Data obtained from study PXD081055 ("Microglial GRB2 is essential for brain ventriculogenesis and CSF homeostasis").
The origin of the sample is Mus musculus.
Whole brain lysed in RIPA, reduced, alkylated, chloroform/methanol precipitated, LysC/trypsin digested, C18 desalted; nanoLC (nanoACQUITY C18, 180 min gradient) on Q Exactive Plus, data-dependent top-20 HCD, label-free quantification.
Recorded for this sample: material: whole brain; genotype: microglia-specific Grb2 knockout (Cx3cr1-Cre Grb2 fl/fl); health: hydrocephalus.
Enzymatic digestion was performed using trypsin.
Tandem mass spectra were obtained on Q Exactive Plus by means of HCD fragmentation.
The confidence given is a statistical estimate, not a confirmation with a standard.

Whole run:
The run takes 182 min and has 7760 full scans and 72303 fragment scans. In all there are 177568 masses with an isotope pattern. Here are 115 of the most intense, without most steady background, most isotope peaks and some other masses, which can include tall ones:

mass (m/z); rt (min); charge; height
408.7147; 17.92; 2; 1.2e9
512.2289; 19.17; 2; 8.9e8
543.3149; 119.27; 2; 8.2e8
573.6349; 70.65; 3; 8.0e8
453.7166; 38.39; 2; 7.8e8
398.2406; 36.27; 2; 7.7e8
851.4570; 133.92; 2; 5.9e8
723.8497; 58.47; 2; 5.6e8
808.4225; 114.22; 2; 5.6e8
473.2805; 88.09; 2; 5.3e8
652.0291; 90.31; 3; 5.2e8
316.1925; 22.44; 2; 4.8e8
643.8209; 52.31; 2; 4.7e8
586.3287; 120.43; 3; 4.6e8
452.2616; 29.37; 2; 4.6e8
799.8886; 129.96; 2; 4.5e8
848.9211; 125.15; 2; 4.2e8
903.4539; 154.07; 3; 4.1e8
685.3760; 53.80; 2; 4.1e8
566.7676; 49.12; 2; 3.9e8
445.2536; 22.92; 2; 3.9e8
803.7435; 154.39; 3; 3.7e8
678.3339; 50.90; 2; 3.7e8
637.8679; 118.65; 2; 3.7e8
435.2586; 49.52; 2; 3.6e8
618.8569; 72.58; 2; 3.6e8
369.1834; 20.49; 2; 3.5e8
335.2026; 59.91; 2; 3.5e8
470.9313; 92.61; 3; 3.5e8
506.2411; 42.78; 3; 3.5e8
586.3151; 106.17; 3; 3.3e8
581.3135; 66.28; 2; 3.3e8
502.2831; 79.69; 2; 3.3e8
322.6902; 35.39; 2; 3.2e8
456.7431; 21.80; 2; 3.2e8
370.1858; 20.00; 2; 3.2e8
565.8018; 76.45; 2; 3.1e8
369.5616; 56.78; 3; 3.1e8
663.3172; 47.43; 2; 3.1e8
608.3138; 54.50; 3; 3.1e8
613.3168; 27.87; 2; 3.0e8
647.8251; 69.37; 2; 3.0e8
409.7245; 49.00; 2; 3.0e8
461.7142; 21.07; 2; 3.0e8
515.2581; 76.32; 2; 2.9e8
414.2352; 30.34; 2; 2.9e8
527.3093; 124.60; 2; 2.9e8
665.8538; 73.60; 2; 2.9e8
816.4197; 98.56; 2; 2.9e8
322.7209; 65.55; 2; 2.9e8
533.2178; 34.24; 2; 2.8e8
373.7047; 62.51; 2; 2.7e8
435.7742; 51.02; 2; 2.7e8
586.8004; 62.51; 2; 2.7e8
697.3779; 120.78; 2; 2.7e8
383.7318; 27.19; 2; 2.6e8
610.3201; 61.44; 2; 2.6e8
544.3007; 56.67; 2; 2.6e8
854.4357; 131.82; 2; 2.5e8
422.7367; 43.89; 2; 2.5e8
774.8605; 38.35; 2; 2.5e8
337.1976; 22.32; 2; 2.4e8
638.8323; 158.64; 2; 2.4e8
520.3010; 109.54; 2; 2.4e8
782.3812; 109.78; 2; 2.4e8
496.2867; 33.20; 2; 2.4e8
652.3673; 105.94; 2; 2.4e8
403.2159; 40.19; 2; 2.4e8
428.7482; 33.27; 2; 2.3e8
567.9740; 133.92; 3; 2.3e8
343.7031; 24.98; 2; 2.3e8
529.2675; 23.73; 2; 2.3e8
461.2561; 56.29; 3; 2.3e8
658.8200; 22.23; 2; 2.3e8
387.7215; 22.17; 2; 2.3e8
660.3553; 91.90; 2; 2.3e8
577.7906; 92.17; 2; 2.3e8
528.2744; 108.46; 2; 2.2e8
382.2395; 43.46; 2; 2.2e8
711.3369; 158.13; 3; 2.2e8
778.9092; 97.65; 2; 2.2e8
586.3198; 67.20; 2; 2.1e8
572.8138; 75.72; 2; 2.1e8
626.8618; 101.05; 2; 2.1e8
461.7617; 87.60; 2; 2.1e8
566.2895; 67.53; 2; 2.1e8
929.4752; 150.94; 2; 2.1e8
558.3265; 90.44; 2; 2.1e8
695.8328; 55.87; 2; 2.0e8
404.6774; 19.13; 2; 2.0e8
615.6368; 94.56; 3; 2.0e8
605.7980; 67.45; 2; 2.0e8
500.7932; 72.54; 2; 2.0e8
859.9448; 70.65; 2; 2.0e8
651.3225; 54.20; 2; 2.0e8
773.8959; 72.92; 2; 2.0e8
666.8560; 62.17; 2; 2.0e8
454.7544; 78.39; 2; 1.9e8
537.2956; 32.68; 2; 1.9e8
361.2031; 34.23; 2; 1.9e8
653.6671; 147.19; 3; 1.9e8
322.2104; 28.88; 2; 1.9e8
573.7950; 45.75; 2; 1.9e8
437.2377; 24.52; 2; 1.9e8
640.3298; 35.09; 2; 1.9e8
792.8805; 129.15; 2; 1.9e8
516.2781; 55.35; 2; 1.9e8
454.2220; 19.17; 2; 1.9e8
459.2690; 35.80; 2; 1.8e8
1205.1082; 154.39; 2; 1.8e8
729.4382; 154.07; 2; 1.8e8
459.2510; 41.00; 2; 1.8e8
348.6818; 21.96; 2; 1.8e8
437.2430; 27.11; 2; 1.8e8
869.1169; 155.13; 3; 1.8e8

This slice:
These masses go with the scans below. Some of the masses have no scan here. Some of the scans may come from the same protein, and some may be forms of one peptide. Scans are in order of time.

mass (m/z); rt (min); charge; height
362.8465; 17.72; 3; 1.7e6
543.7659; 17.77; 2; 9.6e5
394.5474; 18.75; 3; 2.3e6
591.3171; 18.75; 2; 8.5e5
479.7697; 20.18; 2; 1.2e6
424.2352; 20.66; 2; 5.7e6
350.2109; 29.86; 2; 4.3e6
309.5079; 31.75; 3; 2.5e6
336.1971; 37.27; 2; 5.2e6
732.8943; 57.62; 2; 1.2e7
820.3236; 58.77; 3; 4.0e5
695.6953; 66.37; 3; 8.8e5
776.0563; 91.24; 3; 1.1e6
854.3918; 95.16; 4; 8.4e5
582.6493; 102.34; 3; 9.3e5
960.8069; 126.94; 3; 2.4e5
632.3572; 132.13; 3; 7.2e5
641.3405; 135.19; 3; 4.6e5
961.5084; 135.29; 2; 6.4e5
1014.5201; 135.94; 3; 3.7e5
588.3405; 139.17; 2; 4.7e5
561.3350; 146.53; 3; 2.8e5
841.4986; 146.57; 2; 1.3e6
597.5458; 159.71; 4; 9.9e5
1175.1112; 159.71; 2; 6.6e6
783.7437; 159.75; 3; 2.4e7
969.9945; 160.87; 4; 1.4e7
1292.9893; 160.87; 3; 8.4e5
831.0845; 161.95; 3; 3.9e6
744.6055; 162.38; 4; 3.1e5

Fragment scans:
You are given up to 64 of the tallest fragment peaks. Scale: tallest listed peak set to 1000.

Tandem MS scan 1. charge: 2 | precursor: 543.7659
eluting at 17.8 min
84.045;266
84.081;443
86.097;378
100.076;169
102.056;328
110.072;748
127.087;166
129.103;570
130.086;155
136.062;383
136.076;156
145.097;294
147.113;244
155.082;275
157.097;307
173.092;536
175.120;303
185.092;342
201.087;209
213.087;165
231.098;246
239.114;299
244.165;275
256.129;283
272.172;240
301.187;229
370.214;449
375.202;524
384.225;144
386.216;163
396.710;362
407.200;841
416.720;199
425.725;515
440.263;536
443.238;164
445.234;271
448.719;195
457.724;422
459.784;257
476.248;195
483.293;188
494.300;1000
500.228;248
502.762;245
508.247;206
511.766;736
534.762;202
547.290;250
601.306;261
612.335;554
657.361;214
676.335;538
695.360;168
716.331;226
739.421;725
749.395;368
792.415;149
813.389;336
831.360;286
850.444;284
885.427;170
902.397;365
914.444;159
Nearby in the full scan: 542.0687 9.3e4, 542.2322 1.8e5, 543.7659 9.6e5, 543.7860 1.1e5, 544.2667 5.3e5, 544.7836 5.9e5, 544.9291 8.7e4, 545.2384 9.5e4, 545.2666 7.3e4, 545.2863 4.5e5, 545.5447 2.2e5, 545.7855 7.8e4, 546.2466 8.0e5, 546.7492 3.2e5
Fragment assignments: y1 (147.113), y2 (244.165), y3 (301.187), y5 (547.290), y6 (676.335), y7 (813.389), y7²⁺ (407.200), y8 (914.444), y8²⁺ (457.724), y9²⁺ (508.247), b2 (173.092), y1-H2O (129.103), y1-NH3 (130.086), y4-CH4SO (384.225), y5-CH4SO (483.293), y6-CH4SO (612.335), y7-CH4SO (749.395), y7-CH4SO²⁺ (375.202), y8-CH4SO (850.444), y8-CH4SO²⁺ (425.725), y8-H2O²⁺ (448.719), y9-CH4SO²⁺ (476.248), b2-H2O (155.082), b3-H2O (256.129), a2 (145.097), parent-CH4SO²⁺ (511.766), parent-H2O²⁺ (534.762), imm(E-H2O) (84.045), imm(K-NH3) (84.081), imm(E) (102.056), imm(H) (110.072)
Hits:
- ATTHEVM(+15.99)GPK (0.99)

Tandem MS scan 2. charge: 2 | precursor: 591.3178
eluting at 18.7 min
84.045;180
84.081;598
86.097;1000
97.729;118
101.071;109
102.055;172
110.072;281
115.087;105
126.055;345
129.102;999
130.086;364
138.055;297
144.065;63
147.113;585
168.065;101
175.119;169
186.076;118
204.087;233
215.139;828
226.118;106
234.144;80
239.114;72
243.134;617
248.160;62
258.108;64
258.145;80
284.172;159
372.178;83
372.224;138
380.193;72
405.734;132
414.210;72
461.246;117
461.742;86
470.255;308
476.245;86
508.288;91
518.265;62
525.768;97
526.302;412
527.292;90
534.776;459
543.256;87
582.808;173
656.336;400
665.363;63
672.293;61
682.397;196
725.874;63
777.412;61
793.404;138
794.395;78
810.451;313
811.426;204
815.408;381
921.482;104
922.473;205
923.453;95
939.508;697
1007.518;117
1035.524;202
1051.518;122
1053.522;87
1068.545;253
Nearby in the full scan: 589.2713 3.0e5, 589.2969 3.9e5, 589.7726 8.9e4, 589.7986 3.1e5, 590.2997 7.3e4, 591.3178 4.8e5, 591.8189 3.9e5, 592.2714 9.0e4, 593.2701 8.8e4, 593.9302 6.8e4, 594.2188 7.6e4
Fragment assignments: y1 (147.113), y3 (372.224), y5 (526.302), y6 (682.397), y7 (810.451), y7²⁺ (405.734), y8 (939.508), y8²⁺ (470.255), y9 (1068.545), y9²⁺ (534.776), b2 (243.134), b3 (372.178), b5 (656.336), b9 (1035.524), b9²⁺ (518.265), y1-H2O (129.102), y1-NH3 (130.086), y2-NH3 (258.145), y8-H2O (921.482), y8-NH3 (922.473), y8-H2O²⁺ (461.246), y8-NH3²⁺ (461.742), y9-NH3 (1051.518), y9-H2O²⁺ (525.768), a2 (215.139), parent-NH3²⁺ (582.808), internal-PQ (226.118), internal-EQ (258.108), internal-PGPQ (380.193), internal-EQR (414.210), internal-EEQR (543.256), imm(E-H2O) (84.045), imm(K-NH3) (84.081), imm(L/I) (86.097), imm(Q) (101.071), imm(E) (102.055)
Hits:
- LEEQRPGPQK (0.99)

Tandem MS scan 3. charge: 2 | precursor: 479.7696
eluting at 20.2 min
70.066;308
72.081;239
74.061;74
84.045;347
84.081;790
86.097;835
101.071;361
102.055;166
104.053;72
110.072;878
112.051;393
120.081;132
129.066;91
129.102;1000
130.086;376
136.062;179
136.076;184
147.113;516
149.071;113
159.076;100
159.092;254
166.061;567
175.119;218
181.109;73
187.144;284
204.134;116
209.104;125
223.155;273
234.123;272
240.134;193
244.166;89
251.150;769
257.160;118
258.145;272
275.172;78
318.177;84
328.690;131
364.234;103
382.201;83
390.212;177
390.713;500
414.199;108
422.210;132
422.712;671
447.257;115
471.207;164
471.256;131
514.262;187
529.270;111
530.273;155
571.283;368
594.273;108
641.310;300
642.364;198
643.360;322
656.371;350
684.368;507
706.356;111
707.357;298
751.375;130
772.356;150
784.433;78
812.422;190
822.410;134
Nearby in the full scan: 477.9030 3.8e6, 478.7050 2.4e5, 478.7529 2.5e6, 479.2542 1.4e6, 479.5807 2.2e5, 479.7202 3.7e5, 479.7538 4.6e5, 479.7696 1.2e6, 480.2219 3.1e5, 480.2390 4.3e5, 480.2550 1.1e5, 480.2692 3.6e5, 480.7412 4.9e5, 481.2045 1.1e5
Fragment assignments: y1 (147.113), y2 (275.172), b2 (159.076), b3 (258.145), b5 (514.262), b7 (684.368), b8 (812.422), y1-H2O (129.102), y1-NH3 (130.086), y2-H2O (257.160), b3-H2O (240.134), a7 (656.371), a8 (784.433), parent-NH3²⁺ (471.256), imm(V) (72.081), imm(Q-NH3) (84.045), imm(K-NH3) (84.081), imm(Q) (101.071)
Hits:
- SAVQQVAQK (0.70)
- LREDGIQK (0.10)
The fragments do not clearly separate these candidates.

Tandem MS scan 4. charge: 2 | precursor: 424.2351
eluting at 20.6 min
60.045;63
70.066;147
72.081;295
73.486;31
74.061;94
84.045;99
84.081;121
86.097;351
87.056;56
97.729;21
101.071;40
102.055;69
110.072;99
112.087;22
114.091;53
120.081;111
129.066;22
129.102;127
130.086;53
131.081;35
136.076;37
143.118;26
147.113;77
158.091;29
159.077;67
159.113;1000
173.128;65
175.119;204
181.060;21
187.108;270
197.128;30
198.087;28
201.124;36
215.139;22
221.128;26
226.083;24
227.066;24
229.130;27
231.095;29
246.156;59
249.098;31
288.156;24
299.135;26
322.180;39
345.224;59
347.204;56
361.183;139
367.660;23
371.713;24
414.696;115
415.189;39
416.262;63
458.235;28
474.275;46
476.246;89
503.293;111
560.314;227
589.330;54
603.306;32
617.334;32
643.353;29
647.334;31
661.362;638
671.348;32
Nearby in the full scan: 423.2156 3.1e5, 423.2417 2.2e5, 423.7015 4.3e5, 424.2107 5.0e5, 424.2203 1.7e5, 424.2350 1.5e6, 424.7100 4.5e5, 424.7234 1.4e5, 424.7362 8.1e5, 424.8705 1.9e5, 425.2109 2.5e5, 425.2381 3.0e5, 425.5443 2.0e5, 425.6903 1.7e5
Fragment assignments: y1 (175.119), y2 (246.156), y3 (345.224), y4 (416.262), y5 (503.293), y6 (560.314), y7 (661.362), b2 (187.108), b3 (288.156), y1-NH3 (158.091), y2-NH3 (229.130), y7-H2O (643.353), y7-H2O²⁺ (322.180), y8-H2O²⁺ (371.713), a1 (60.045), a2 (159.113), internal-TG-CO (131.081), internal-TG (159.077), internal-VT-CO (173.128), internal-VT (201.124), imm(V) (72.081), imm(T) (74.061), imm(R-NH3) (112.087)
Hits:
- SVTGSAVAR (0.99)

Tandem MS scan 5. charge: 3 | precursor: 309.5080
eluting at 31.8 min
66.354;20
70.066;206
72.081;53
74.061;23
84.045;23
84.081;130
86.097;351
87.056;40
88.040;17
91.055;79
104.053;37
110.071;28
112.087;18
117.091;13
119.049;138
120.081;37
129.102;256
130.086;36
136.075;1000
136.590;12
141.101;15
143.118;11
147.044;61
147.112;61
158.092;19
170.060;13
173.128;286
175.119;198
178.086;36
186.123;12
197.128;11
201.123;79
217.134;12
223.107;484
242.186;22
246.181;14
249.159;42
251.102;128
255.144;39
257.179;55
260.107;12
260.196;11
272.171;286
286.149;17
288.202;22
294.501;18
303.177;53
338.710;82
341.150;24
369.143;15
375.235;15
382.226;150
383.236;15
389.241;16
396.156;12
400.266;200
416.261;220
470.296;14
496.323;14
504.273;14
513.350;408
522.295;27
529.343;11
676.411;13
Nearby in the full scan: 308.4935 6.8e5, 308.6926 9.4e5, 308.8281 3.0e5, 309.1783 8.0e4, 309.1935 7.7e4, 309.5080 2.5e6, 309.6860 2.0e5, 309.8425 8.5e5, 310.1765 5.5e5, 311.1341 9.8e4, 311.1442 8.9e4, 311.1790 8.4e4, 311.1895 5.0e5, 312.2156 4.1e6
Fragment assignments: y1 (175.119), y2 (272.171), y2²⁺ (136.590), y3 (400.266), y4 (513.350), y4²⁺ (257.179), y5 (676.411), y5²⁺ (338.710), y6²⁺ (382.226), b2 (251.102), y1-NH3 (158.092), y2-NH3 (255.144), y3-NH3 (383.236), y4-NH3 (496.323), b3-H2O (396.156), a2 (223.107), internal-LK (242.186), imm(P) (70.066), imm(K-NH3) (84.081), imm(L/I) (86.097), imm(R-NH3) (112.087), imm(Y) (136.075)
Hits:
- YSYLKPR (0.99)

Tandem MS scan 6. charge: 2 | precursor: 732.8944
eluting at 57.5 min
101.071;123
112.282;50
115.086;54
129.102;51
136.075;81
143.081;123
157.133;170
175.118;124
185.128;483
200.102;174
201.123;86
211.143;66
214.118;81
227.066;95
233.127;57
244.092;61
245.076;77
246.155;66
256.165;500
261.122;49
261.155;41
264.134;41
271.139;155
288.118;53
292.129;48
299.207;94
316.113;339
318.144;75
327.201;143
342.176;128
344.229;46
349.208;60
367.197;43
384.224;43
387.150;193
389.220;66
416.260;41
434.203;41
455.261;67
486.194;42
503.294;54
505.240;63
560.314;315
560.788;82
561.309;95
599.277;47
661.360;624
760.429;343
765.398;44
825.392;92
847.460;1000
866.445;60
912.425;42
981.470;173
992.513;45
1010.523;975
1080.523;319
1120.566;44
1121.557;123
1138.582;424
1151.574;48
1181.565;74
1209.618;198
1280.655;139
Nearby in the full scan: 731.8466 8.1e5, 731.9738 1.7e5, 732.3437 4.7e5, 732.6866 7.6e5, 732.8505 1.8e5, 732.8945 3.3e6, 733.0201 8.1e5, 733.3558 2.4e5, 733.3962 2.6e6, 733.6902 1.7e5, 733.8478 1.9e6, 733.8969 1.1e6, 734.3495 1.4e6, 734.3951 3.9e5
Against scan 4, the neutral mass is about 617.32 Da heavier. The peaks in common include scan 4's y1, y2, y4, y5, y6 and y7.
Fragment assignments: y1 (175.118), y2 (246.155), y4 (416.260), y5 (503.294), y6 (560.314), y7 (661.360), y8 (760.429), y9 (847.460), y10 (1010.523), y11 (1138.582), y12 (1209.618), y13 (1280.655), b2 (185.128), b3 (256.165), b4 (327.201), b5 (455.261), b12 (1120.566), y10-H2O (992.513), y11-NH3 (1121.557), y11-H2O²⁺ (560.788), a2 (157.133), a4 (299.207), internal-AA-CO (115.086), internal-AA (143.081), internal-AQ (200.102), internal-VT (201.123), internal-AAA (214.118), internal-QY-CO (264.134), internal-AAQ (271.139), internal-QY (292.129), internal-AAAQ (342.176), internal-AAQY (434.203), imm(Q) (101.071), imm(Y) (136.075)
Hits:
- IAAAQYSVTGSAVAR (0.99)

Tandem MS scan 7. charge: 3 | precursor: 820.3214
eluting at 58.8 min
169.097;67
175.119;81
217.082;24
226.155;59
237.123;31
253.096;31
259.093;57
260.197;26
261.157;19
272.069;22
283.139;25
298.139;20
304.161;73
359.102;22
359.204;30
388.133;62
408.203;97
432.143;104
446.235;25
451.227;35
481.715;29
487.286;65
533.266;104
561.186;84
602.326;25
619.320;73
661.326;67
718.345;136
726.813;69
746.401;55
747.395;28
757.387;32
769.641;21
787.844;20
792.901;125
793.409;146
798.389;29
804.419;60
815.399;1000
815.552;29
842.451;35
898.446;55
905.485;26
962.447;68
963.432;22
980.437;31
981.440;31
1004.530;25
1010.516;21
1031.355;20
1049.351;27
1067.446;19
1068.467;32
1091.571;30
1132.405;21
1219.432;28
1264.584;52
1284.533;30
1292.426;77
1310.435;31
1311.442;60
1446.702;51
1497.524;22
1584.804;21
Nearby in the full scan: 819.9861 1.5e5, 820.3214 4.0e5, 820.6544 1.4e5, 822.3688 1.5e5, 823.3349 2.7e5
Fragment assignments: y1 (175.119), y3 (359.204), y4 (446.235), y5 (533.266), y6 (661.326), y7 (718.345), y8 (815.399), y8²⁺ (408.203), y9²⁺ (481.715), b9 (1049.351), b11 (1310.435), b2-H2O (272.069), b3-H2O (359.102), b9-H2O (1031.355), b10-H2O (1132.405), b11-H2O (1292.426), internal-SE (217.082), internal-PGQ (283.139), b11 isotope (1311.442)
Hits:
- EC(+57.02)SEFGHSDTC(+57.02)WM(+15.99)PGQSSPSR via the M+1 peak (0.99)

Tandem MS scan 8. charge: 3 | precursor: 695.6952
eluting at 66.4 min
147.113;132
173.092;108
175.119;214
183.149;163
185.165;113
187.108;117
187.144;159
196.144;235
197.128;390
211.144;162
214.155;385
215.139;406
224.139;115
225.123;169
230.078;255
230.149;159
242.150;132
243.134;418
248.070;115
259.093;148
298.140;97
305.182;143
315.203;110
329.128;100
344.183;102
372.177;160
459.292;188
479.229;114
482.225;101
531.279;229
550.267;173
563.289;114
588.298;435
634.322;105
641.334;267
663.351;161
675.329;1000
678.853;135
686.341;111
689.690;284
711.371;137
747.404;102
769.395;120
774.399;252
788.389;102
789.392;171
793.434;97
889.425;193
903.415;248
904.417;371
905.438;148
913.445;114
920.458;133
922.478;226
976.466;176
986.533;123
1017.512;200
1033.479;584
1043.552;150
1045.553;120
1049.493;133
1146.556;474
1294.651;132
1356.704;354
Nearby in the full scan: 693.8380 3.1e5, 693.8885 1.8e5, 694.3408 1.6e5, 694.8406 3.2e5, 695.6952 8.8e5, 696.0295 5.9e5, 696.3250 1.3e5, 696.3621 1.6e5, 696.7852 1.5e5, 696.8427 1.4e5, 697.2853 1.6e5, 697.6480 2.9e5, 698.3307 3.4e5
Fragment assignments: y1 (147.113), y3 (305.182), y5 (531.279), y6 (588.298), y7 (675.329), y8 (774.399), y9 (889.425), y10 (976.466), y11 (1033.479), y12 (1146.556), y14 (1356.704), y14²⁺ (678.853), b2 (242.150), y2-H2O (230.149), b2-H2O (224.139), b2-NH3 (225.123), b4-H2O (482.225), b6-H2O (711.371), b12-NH3 (1294.651), b15-NH3²⁺ (769.395), a2 (214.155), parent-H2O³⁺ (689.690), internal-PL-CO (183.149), internal-VS (187.108), internal-PL (211.144), internal-IE-CO (215.139), internal-IE (243.134), internal-EE (259.093), internal-IEE (372.177)
Hits:
- QIEETKPLLGSDVSGPEGTK (0.99)

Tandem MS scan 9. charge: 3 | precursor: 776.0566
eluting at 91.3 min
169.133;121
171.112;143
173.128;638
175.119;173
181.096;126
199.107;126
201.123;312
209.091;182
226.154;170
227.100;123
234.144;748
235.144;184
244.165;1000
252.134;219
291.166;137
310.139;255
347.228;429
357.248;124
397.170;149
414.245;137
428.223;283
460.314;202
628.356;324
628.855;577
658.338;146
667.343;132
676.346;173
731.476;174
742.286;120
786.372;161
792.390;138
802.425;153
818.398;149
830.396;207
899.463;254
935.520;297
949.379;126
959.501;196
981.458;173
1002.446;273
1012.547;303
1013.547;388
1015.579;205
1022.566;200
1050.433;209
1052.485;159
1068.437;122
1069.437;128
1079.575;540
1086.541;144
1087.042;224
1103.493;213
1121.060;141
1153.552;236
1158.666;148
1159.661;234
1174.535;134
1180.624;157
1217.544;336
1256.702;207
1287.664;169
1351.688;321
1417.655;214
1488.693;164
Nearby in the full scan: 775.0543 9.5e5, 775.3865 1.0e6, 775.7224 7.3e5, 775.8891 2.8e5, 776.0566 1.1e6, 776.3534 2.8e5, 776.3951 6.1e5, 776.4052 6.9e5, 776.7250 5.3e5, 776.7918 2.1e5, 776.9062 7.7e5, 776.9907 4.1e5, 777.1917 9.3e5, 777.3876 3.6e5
Fragment assignments: y3 (291.166), y4 (428.223), y8 (830.396), y10 (1002.446), y11 (1103.493), y12 (1217.544), y14 (1417.655), y15 (1488.693), y22²⁺ (1086.541), b3 (252.134), y16-H2O²⁺ (792.390), y22²⁺ isotope (1087.042)
Hits:
- GPPVSSLSLASLNTGDSESVHSGK (0.90)

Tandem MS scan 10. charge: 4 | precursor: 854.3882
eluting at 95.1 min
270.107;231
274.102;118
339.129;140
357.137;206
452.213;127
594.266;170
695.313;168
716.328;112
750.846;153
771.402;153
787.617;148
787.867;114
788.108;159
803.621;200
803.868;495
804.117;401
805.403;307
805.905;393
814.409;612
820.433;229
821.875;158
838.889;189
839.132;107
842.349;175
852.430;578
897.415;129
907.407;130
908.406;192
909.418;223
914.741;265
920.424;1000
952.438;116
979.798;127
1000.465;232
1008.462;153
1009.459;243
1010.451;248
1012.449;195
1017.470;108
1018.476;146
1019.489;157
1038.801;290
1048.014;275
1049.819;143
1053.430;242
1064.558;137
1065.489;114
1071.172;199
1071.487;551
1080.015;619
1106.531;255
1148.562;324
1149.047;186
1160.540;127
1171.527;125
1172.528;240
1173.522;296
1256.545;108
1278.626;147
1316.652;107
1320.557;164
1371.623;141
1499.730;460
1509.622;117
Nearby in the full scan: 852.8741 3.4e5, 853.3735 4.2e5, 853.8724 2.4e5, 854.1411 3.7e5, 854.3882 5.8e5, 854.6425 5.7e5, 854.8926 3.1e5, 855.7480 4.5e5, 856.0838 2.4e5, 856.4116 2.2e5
Fragment assignments: y5 (594.266), y6 (695.313), y7 (842.349), y9 (1012.449), y15²⁺ (852.430), y19²⁺ (1080.015), y20²⁺ (1148.562), y24²⁺ (1371.623), y24³⁺ (914.741), y25³⁺ (952.438), y27³⁺ (1000.465), y28³⁺ (1038.801), y29³⁺ (1071.172), y29⁴⁺ (803.621), y11-CH4SO (1160.540), y15-CH4SO²⁺ (820.433), y19-CH4SO²⁺ (1048.014), y19-NH3²⁺ (1071.487), internal-PDG (270.107), internal-PDGS (357.137), y29⁴⁺ isotope (803.868), y29⁴⁺ 2nd isotope (804.117)
Hits:
- TTPDGSIGEMEHPENDLRPLPDVAM(+15.99)TGTC(+57.02)TR via the M+1 peak (0.90)

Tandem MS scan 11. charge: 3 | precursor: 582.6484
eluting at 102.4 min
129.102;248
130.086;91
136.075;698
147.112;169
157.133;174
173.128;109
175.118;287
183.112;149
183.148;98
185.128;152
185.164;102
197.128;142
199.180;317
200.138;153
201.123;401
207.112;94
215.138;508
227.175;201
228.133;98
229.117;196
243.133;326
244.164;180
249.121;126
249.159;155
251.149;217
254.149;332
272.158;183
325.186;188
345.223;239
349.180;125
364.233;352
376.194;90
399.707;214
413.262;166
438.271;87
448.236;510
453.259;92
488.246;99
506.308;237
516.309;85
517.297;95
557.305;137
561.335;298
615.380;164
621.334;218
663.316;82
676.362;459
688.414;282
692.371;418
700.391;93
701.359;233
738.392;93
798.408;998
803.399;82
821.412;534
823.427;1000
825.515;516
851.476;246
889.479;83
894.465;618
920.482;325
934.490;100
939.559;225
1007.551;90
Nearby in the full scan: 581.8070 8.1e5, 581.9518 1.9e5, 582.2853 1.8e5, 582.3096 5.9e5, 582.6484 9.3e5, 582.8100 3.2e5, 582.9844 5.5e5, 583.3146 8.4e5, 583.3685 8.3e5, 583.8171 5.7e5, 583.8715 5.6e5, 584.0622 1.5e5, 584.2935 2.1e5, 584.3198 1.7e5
Fragment assignments: y1 (175.118), y3 (345.223), y5 (557.305), y7 (701.359), y8 (798.408), y8²⁺ (399.707), y9²⁺ (448.236), b2 (251.149), b3 (364.233), b6 (688.414), b7 (851.476), internal-PLN (325.186), internal-LPLN (438.271), internal-PLNY (488.246), imm(Y) (136.075)
Hits:
- IHLPLNYPPGSPDLGR (0.99)

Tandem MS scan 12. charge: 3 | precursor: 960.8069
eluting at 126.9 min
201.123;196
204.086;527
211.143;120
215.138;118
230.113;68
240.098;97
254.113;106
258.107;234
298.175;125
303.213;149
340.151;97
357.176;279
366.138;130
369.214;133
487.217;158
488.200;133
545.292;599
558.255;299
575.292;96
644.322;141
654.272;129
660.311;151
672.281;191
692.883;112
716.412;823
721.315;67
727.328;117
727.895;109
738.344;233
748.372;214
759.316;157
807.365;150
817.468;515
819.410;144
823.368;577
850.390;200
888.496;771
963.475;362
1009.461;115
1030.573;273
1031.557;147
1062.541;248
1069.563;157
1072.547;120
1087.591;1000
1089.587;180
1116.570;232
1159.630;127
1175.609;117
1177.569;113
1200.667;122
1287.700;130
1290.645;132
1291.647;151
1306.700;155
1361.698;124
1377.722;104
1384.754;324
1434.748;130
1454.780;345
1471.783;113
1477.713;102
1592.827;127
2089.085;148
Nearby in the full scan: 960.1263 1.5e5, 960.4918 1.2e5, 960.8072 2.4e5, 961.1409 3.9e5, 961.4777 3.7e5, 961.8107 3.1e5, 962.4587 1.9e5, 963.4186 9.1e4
Fragment assignments: y6 (716.412), y7 (817.468), y8 (888.496), y10 (1030.573), y11 (1087.591), y12 (1200.667), y13 (1287.700), y14 (1384.754), y14²⁺ (692.883), y15 (1471.783), b2 (258.107), b3 (357.176), b6 (738.344), b9 (1009.461), y15-NH3 (1454.780), y15-NH3²⁺ (727.895), b2-H2O (240.098), b3-NH3 (340.151), b4-NH3 (487.217), b5-NH3 (558.255), b6-NH3 (721.315), b7-H2O (807.365), a2 (230.113), internal-SL (201.123), internal-PI (211.143), internal-PSL (298.175), internal-PSSES (488.200)
Hits:
- QEVFAYSPSPSSESPSLGAAATPIIMSR (0.99)

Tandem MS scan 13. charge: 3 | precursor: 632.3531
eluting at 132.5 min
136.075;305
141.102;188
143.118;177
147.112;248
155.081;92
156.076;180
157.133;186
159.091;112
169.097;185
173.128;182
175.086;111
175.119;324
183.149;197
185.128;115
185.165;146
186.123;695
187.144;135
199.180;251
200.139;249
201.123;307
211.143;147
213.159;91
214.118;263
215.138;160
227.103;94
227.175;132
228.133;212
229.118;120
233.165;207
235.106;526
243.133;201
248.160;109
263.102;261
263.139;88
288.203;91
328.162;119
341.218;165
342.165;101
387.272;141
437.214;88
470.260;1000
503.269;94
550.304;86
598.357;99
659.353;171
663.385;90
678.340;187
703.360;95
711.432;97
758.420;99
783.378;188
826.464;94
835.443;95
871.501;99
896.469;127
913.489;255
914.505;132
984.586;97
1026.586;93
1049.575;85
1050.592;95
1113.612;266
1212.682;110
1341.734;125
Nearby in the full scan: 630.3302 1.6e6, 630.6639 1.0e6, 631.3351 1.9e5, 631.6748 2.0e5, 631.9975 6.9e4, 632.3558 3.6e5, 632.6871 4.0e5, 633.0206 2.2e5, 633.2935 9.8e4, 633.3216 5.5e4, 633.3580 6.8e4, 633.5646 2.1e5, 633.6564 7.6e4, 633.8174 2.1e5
Fragment assignments: y1 (147.112), y4 (470.260), y5 (598.357), y6 (711.432), y7 (826.464), y8 (913.489), y9 (1026.586), y10 (1113.612), y11 (1212.682), y12 (1341.734), b2 (214.118), b3 (328.162), y8-NH3 (896.469), a2 (186.123), internal-NLI (341.218)
Hits:
- NVNLIEVSLSDLKPPEK (0.99)

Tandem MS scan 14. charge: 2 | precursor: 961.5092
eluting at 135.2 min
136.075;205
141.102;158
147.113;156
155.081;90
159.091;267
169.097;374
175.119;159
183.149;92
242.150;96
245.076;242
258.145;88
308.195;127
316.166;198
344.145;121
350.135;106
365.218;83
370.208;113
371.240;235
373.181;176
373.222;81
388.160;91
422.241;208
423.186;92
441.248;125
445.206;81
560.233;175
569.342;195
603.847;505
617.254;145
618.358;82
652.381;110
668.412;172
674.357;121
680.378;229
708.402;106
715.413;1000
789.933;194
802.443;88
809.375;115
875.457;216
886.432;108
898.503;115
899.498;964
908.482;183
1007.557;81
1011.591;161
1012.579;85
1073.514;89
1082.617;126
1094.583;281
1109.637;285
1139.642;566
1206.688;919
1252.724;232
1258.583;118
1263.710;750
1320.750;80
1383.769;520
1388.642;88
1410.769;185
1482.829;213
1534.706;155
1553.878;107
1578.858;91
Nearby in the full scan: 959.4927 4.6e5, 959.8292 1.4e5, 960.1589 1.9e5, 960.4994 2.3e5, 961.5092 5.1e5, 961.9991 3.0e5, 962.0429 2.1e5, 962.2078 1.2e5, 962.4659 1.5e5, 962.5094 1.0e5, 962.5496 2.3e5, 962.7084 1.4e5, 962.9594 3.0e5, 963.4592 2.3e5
Fragment assignments: y1 (147.113), y3 (422.241), y5 (618.358), y6 (715.413), y7 (802.443), y8 (899.498), y9 (1012.579), y10 (1109.637), y11 (1206.688), y11²⁺ (603.847), y12 (1263.710), y13 (1410.769), y15 (1578.858), y15²⁺ (789.933), b2 (245.076), b3 (344.145), y2-NH3 (258.145), b4-H2O (423.186), internal-PA-CO (141.102), internal-GP (155.081), internal-PA (169.097), internal-PPL (308.195), internal-PAF (316.166), internal-GPPL (365.218), internal-PPVF (441.248)
Hits:
- EDVPAFGPPLPSPPVFQK (0.99)

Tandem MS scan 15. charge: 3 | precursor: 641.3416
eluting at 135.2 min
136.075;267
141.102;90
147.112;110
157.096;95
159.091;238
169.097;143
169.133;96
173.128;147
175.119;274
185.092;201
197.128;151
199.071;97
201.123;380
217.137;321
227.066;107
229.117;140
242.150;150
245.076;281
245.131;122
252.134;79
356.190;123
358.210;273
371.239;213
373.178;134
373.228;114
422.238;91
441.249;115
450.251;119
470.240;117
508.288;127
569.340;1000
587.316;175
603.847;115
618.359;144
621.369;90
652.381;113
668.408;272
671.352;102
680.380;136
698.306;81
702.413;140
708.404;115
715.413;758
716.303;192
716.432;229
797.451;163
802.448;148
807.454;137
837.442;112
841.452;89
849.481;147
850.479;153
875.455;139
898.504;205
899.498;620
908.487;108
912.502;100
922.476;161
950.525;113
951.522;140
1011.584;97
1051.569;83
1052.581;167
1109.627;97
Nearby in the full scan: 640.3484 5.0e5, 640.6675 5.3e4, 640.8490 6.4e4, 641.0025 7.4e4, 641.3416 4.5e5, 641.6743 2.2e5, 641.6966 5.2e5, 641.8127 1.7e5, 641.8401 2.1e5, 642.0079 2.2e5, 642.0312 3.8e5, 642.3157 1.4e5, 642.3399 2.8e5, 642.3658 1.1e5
The same neutral mass as scan 14, at another charge and at about the same time. The peaks in common include that scan's y1, y3, y5, y6, y7, y8, y10 and y11²⁺.
Fragment assignments: y1 (147.112), y3 (422.238), y5 (618.359), y6 (715.413), y6²⁺ (358.210), y7 (802.448), y8 (899.498), y8²⁺ (450.251), y10 (1109.627), y11²⁺ (603.847), b2 (245.076), y8-H2O²⁺ (441.249), b2-H2O (227.066), b7-H2O (698.306), internal-GPP (252.134), internal-PAFGP (470.240)
Hits:
- EDVPAFGPPLPSPPVFQK (0.99)

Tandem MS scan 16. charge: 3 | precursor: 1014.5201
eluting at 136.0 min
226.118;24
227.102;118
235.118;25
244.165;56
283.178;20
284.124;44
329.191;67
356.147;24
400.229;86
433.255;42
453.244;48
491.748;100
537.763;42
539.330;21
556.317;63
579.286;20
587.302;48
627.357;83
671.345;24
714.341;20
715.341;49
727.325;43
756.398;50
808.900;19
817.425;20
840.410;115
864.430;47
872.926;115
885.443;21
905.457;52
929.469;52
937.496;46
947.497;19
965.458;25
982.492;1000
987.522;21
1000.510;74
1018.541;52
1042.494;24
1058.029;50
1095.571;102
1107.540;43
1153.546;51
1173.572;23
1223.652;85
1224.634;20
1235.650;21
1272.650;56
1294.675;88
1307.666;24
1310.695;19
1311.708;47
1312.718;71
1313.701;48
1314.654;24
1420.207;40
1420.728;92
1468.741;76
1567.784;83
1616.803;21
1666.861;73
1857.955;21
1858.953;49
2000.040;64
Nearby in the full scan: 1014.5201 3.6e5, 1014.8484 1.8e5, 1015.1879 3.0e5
Fragment assignments: y3 (329.191), y4 (400.229), y6 (556.317), y7 (627.357), y8 (756.398), y9 (885.443), y10 (982.492), y10²⁺ (491.748), y11 (1095.571), y12 (1223.652), y13 (1294.675), y15 (1567.784), y16 (1666.861), y19 (2000.040), y19²⁺ (1000.510), y27²⁺ (1420.207), b10 (1042.494), y10-NH3 (965.458), internal-APG (226.118), internal-PE (227.102), internal-PH (235.118), internal-PEG (284.124), internal-PEE (356.147), internal-PHVV (433.255)
Hits:
- TTPEGSELNIPHVVSWAQIPEEAGVAPGR (0.99)

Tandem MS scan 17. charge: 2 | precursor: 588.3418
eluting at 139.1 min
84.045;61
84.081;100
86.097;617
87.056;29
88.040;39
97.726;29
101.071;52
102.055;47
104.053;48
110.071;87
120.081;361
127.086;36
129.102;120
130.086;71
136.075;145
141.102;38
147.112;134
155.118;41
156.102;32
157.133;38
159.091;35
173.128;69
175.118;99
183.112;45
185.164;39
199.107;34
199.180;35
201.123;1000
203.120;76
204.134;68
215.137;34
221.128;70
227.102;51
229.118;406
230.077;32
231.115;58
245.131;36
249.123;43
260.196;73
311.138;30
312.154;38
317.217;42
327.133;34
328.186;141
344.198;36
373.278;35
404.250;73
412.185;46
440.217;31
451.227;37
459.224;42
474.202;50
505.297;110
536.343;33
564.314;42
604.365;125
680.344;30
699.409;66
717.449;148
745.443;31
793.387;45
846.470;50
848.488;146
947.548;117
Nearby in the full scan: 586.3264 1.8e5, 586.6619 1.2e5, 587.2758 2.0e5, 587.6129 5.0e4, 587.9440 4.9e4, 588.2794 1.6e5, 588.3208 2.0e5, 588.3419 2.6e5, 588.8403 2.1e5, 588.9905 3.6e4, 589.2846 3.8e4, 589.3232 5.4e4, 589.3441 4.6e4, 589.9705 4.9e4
Fragment assignments: y1 (147.112), y2 (204.134), y3 (317.217), y4 (404.250), y5 (505.297), y6 (604.365), y7 (717.449), y8 (848.488), y9 (947.548), b2 (229.118), b3 (328.186), b4 (459.224), y1-H2O (129.102), y1-NH3 (130.086), a1 (88.040), a2 (201.123), internal-VM-CO (203.120), internal-VM (231.115), internal-ML (245.131), internal-IVM (344.198), imm(K-NH3) (84.081), imm(L/I) (86.097), imm(M) (104.053)
Hits:
- DIVMLVTSLGK (0.99)

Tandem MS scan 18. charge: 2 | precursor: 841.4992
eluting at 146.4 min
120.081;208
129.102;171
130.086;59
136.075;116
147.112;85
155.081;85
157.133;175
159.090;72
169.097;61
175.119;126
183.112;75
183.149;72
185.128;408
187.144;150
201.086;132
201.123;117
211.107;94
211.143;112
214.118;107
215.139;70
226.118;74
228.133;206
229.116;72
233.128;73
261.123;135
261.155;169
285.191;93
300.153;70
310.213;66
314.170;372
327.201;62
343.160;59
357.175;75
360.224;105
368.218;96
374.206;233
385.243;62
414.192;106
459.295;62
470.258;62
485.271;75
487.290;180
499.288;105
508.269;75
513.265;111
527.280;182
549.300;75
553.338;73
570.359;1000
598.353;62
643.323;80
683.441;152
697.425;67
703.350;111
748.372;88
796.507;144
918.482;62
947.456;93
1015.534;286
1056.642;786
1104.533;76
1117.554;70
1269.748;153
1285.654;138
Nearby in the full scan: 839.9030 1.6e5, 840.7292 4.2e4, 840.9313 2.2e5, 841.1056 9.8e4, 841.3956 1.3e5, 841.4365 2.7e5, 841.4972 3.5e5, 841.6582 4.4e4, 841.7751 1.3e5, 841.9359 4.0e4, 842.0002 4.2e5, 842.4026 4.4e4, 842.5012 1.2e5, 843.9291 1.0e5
Fragment assignments: y1 (147.112), y2 (261.155), y3 (360.224), y5 (570.359), y6 (683.441), y9 (1056.642), y12 (1269.748), b2 (185.128), b3 (314.170), b5 (470.258), b6 (527.280), y1-H2O (129.102), y1-NH3 (130.086), y5-NH3 (553.338), y11-NH3²⁺ (598.353), a2 (157.133), a6 (499.288), internal-LP-CO (183.149), internal-AE (201.086), internal-EV-CO (201.123), internal-EV-H2O (211.107), internal-LP (211.143), internal-VN (214.118), internal-EV (229.116), internal-PY-CO (233.128), internal-PY (261.123), internal-AEV (300.153), internal-PLV (310.213), internal-LVN (327.201), internal-EVGG (343.160), internal-AEVG (357.175), internal-PYL (374.206), internal-PYLL (487.290), internal-PYLLPL (697.425), imm(Y) (136.075)
Hits:
- IAEVGGVPYLLPLVNK (0.99)

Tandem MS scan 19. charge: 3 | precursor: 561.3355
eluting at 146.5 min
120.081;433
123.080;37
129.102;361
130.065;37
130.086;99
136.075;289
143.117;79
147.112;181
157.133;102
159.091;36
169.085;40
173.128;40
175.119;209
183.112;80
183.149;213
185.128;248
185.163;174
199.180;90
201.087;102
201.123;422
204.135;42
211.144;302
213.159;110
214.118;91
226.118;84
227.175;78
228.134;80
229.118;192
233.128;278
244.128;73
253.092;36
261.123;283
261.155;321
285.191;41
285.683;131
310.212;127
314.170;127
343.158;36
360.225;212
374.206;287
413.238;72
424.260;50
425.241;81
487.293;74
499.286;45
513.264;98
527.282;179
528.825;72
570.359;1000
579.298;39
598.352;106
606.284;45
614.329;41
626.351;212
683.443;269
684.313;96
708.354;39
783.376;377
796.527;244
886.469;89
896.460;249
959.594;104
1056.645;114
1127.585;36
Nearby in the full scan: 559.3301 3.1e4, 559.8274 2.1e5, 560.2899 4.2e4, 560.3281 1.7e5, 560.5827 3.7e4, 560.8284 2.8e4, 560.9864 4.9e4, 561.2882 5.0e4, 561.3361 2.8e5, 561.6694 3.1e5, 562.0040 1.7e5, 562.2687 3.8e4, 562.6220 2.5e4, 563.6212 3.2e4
Same neutral mass as scan 18, in a different charge state and at about the same time. Shared peaks include scan 18's b3, b6, y1, y2, y3, y5, y6 and y9.
Fragment assignments: y1 (147.112), y2 (261.155), y3 (360.225), y5 (570.359), y5²⁺ (285.683), y6 (683.443), y7 (796.527), y8 (959.594), y9 (1056.645), y9²⁺ (528.825), b2 (185.128), b3 (314.170), b4 (413.238), b6 (527.282), b7 (626.351), b9 (886.469), y1-H2O (129.102), y1-NH3 (130.086), y2-NH3 (244.128), y11-NH3²⁺ (598.352), a2 (157.133), a6 (499.286), internal-LP-CO (183.149), internal-LV-CO (185.163), internal-LL-CO (199.180), internal-AE (201.087), internal-EV-CO (201.123), internal-LP (211.144), internal-LV (213.159), internal-VN (214.118), internal-LL (227.175), internal-EV (229.118), internal-PY-CO (233.128), internal-PY (261.123), internal-PLV (310.212), internal-EVGG (343.158), internal-PYL (374.206), internal-PYLL (487.293), imm(Y) (136.075)
Hits:
- IAEVGGVPYLLPLVNK (0.99)

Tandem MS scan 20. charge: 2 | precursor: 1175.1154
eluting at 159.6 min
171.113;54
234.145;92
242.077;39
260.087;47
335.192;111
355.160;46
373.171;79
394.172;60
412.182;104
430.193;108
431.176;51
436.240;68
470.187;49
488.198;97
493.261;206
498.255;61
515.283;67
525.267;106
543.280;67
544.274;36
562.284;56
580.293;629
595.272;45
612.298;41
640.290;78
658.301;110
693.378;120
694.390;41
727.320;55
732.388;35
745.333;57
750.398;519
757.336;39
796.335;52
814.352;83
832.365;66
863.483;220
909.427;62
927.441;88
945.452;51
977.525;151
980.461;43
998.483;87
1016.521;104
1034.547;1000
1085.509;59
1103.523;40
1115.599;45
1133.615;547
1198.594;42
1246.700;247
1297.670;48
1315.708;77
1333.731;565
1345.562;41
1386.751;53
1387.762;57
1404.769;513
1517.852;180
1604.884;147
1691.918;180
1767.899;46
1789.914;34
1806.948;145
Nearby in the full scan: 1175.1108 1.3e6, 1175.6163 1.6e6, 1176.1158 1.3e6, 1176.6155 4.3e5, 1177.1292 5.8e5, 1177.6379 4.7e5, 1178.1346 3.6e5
Fragment assignments: y2 (234.145), y3 (335.192), y4 (436.240), y5 (493.261), y6 (580.293), y7 (693.378), y8 (750.398), y9 (863.483), y10 (977.525), y11 (1034.547), y12 (1133.615), y13 (1246.700), y14 (1333.731), y15 (1404.769), y16 (1517.852), y17 (1604.884), y18 (1691.918), y19 (1806.948), b2 (171.113), b5 (430.193), b6 (543.280), b7 (658.301), b8 (745.333), b9 (832.365), b10 (945.452), b12 (1103.523), y6-H2O (562.284), y8-H2O (732.388), y12-H2O (1115.599), y15-H2O (1386.751), y19-NH3 (1789.914), b5-H2O (412.182), b6-H2O (525.267), b7-H2O (640.290), b8-H2O (727.320), b9-H2O (814.352), b10-H2O (927.441), b11-H2O (998.483), b12-H2O (1085.509), b13-H2O (1198.594), b14-H2O (1297.670), a6 (515.283), internal-GSD-H2O (242.077), internal-GSD (260.087), internal-LGSD (373.171), internal-SDLD (431.176), y15-H2O isotope (1387.762)
Hits:
- GLGSDLDSSLASLVGNLGISGTTSK (0.99)

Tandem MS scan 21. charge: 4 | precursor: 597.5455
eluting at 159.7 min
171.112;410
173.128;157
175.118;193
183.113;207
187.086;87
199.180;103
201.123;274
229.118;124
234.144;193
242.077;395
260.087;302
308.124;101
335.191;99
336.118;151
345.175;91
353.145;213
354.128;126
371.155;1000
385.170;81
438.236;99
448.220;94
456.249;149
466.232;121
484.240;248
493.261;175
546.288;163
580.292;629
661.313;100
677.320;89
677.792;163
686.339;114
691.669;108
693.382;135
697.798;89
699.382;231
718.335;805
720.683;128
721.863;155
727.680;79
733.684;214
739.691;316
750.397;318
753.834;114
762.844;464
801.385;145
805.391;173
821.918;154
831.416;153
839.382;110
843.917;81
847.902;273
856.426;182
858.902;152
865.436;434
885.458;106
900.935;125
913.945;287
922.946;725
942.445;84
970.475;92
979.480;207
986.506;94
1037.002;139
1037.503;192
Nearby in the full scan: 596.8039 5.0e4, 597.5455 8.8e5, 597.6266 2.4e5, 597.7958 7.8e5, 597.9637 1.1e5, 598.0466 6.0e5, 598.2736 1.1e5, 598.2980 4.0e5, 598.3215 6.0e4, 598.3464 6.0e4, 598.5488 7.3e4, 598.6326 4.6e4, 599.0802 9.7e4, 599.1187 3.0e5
Fragment assignments: no assignments
Hits: not identified

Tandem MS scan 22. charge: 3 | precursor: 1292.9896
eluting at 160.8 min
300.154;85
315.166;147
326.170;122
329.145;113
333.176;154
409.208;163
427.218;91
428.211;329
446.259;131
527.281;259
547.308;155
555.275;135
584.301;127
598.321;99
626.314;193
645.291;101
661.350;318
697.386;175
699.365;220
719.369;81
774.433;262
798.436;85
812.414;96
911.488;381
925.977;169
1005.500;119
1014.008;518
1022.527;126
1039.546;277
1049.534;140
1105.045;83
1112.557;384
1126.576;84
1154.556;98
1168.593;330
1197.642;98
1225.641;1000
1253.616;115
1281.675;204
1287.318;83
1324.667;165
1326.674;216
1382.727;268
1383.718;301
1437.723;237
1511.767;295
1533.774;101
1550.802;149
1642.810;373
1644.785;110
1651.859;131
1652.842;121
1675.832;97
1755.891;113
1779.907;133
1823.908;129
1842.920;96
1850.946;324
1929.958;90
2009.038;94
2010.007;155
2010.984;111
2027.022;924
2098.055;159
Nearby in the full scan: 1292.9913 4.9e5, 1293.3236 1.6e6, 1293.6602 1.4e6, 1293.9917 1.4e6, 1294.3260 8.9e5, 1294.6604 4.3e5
Fragment assignments: y3 (333.176), y4 (446.259), y5 (547.308), y6 (661.350), y7 (774.433), y8 (911.488), y9 (1039.546), y10 (1168.593), y11 (1281.675), y12 (1382.727), y13 (1511.767), y14 (1642.810), y15 (1755.891), y16 (1842.920), y17 (1929.958), y18 (2027.022), y18²⁺ (1014.008), y19 (2098.055), y19²⁺ (1049.534), y31²⁺ (1675.832), b3 (300.154), b4 (428.211), b5 (527.281), b6 (584.301), b7 (697.386), b8 (812.414), b11 (1112.557), b12 (1225.641), b14 (1437.723), b14²⁺ (719.369), b15 (1550.802), b16 (1651.859), b17 (1779.907), b18 (1850.946), b18²⁺ (925.977), y3-H2O (315.166), y9-NH3 (1022.527), y18-NH3²⁺ (1005.500), y20-NH3²⁺ (1105.045), b15-NH3 (1533.774), a12 (1197.642), parent-NH3³⁺ (1287.318), internal-DIP (326.170), internal-AEQ (329.145), internal-PDLT (427.218), internal-PDLTQ (555.275), internal-PDLTQA (626.314), internal-PSSLME (645.291)
Hits:
- VAEQVGIDKGDIPDLTQAPSSLMETLEQHLNTLEGK (0.99)

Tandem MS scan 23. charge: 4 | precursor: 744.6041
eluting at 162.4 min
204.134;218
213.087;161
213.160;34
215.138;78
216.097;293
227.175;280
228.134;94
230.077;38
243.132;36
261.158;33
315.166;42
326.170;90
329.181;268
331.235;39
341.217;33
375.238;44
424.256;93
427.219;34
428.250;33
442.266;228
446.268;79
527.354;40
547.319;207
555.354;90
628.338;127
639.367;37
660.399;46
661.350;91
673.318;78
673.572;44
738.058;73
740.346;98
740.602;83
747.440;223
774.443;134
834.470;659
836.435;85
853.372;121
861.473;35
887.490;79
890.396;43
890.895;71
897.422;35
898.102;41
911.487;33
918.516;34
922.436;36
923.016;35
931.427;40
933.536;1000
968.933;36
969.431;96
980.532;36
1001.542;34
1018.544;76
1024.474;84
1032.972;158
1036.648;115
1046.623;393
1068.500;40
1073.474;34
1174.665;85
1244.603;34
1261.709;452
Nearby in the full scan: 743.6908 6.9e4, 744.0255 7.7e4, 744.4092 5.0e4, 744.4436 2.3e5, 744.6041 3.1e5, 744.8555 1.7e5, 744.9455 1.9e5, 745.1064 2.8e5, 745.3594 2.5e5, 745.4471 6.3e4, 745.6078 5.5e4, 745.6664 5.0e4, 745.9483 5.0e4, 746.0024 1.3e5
Fragment assignments: y2 (204.134), y4 (446.268), y5 (547.319), y6 (661.350), y7 (774.443), y8 (911.487), y15²⁺ (897.422), y18²⁺ (1032.972), y19²⁺ (1068.500), y24⁴⁺ (673.318), y3-H2O (315.166), y4-H2O (428.250), y18-NH3²⁺ (1024.474), parent-NH3⁴⁺ (740.346), y24⁴⁺ isotope (673.572), parent-NH3⁴⁺ isotope (740.602)
Hits:
- GDIPDLTQAPSSLMETLEQHLNTLEGK and a calcium ion in place of two protons (+37.947 Da), position not fixed by the fragments (0.40)

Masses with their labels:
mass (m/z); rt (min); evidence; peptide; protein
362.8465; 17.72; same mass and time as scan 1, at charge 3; ATTHEVM(+15.99)GPK; Snap91
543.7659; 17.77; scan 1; ATTHEVM(+15.99)GPK; Snap91
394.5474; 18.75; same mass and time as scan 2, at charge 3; LEEQRPGPQK; Rap1gap2
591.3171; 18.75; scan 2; LEEQRPGPQK; Rap1gap2
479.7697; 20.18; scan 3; SAVQQVAQK (uncertain); Zbtb11, if the peptide is right
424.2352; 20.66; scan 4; SVTGSAVAR; Snap91
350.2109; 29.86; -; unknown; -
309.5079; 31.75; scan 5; YSYLKPR; Atp5me
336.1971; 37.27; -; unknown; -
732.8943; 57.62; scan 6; IAAAQYSVTGSAVAR; Snap91
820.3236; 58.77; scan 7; EC(+57.02)SEFGHSDTC(+57.02)WM(+15.99)PGQSSPSR via the M+1 peak; Pcdh1
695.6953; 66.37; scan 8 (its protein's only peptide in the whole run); QIEETKPLLGSDVSGPEGTK; Cmip (rests on one peptide)
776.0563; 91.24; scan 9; GPPVSSLSLASLNTGDSESVHSGK; Camsap2
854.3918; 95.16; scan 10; TTPDGSIGEMEHPENDLRPLPDVAM(+15.99)TGTC(+57.02)TR via the M+1 peak; Pcdh1
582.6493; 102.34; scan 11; IHLPLNYPPGSPDLGR; Pcdh1
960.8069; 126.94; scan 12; QEVFAYSPSPSSESPSLGAAATPIIMSR; Rap1gap2
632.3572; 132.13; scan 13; NVNLIEVSLSDLKPPEK; Camsap2
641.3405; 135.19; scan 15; EDVPAFGPPLPSPPVFQK; Rap1gap2
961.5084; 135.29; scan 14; EDVPAFGPPLPSPPVFQK; Rap1gap2
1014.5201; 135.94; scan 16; TTPEGSELNIPHVVSWAQIPEEAGVAPGR; Camsap2
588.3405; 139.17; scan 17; DIVMLVTSLGK; Slc1a4
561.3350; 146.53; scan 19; IAEVGGVPYLLPLVNK; Ester hydrolase C11orf54 homolog (Q91V76)
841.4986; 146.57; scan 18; IAEVGGVPYLLPLVNK; Ester hydrolase C11orf54 homolog (Q91V76)
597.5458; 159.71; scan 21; unknown; -
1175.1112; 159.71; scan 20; GLGSDLDSSLASLVGNLGISGTTSK; Snap91
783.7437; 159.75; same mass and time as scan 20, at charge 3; GLGSDLDSSLASLVGNLGISGTTSK; Snap91
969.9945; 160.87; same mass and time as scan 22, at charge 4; VAEQVGIDKGDIPDLTQAPSSLMETLEQHLNTLEGK; Snap91
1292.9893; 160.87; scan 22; VAEQVGIDKGDIPDLTQAPSSLMETLEQHLNTLEGK; Snap91
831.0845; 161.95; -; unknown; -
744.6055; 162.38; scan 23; GDIPDLTQAPSSLMETLEQHLNTLEGK + a calcium ion in place of two protons (+37.947 Da) (site open) (only a guess); Snap91, if the peptide is right

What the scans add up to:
- Scans 1, 4, 6, 20 and 22: 5 peptides of Clathrin coat assembly protein AP180 (Snap91, Q61548). These scans cover residues 10-24, 29-38, 253-288 and 750-774 of its 901 residues. Scan 23 may belong here too.
- Scans 2, 12, 14 and 15: 3 peptides of Rap1 GTPase-activating protein 2 (Rap1gap2, Q5SVL6). These scans cover residues 52-61, 388-405 and 654-681 of its 712 residues.
- Scans 7, 10 and 11: 3 peptides of Protocadherin 1 (Pcdh1, F7BJK1). These scans cover residues 791-806 and 931-982 of its 1077 residues.
- Scans 9, 13 and 16: 3 peptides of Calmodulin-regulated spectrin-associated protein 2 (Camsap2, Q8C1B1). These scans cover residues 697-725, 1092-1108 and 1255-1278 of its 1461 residues.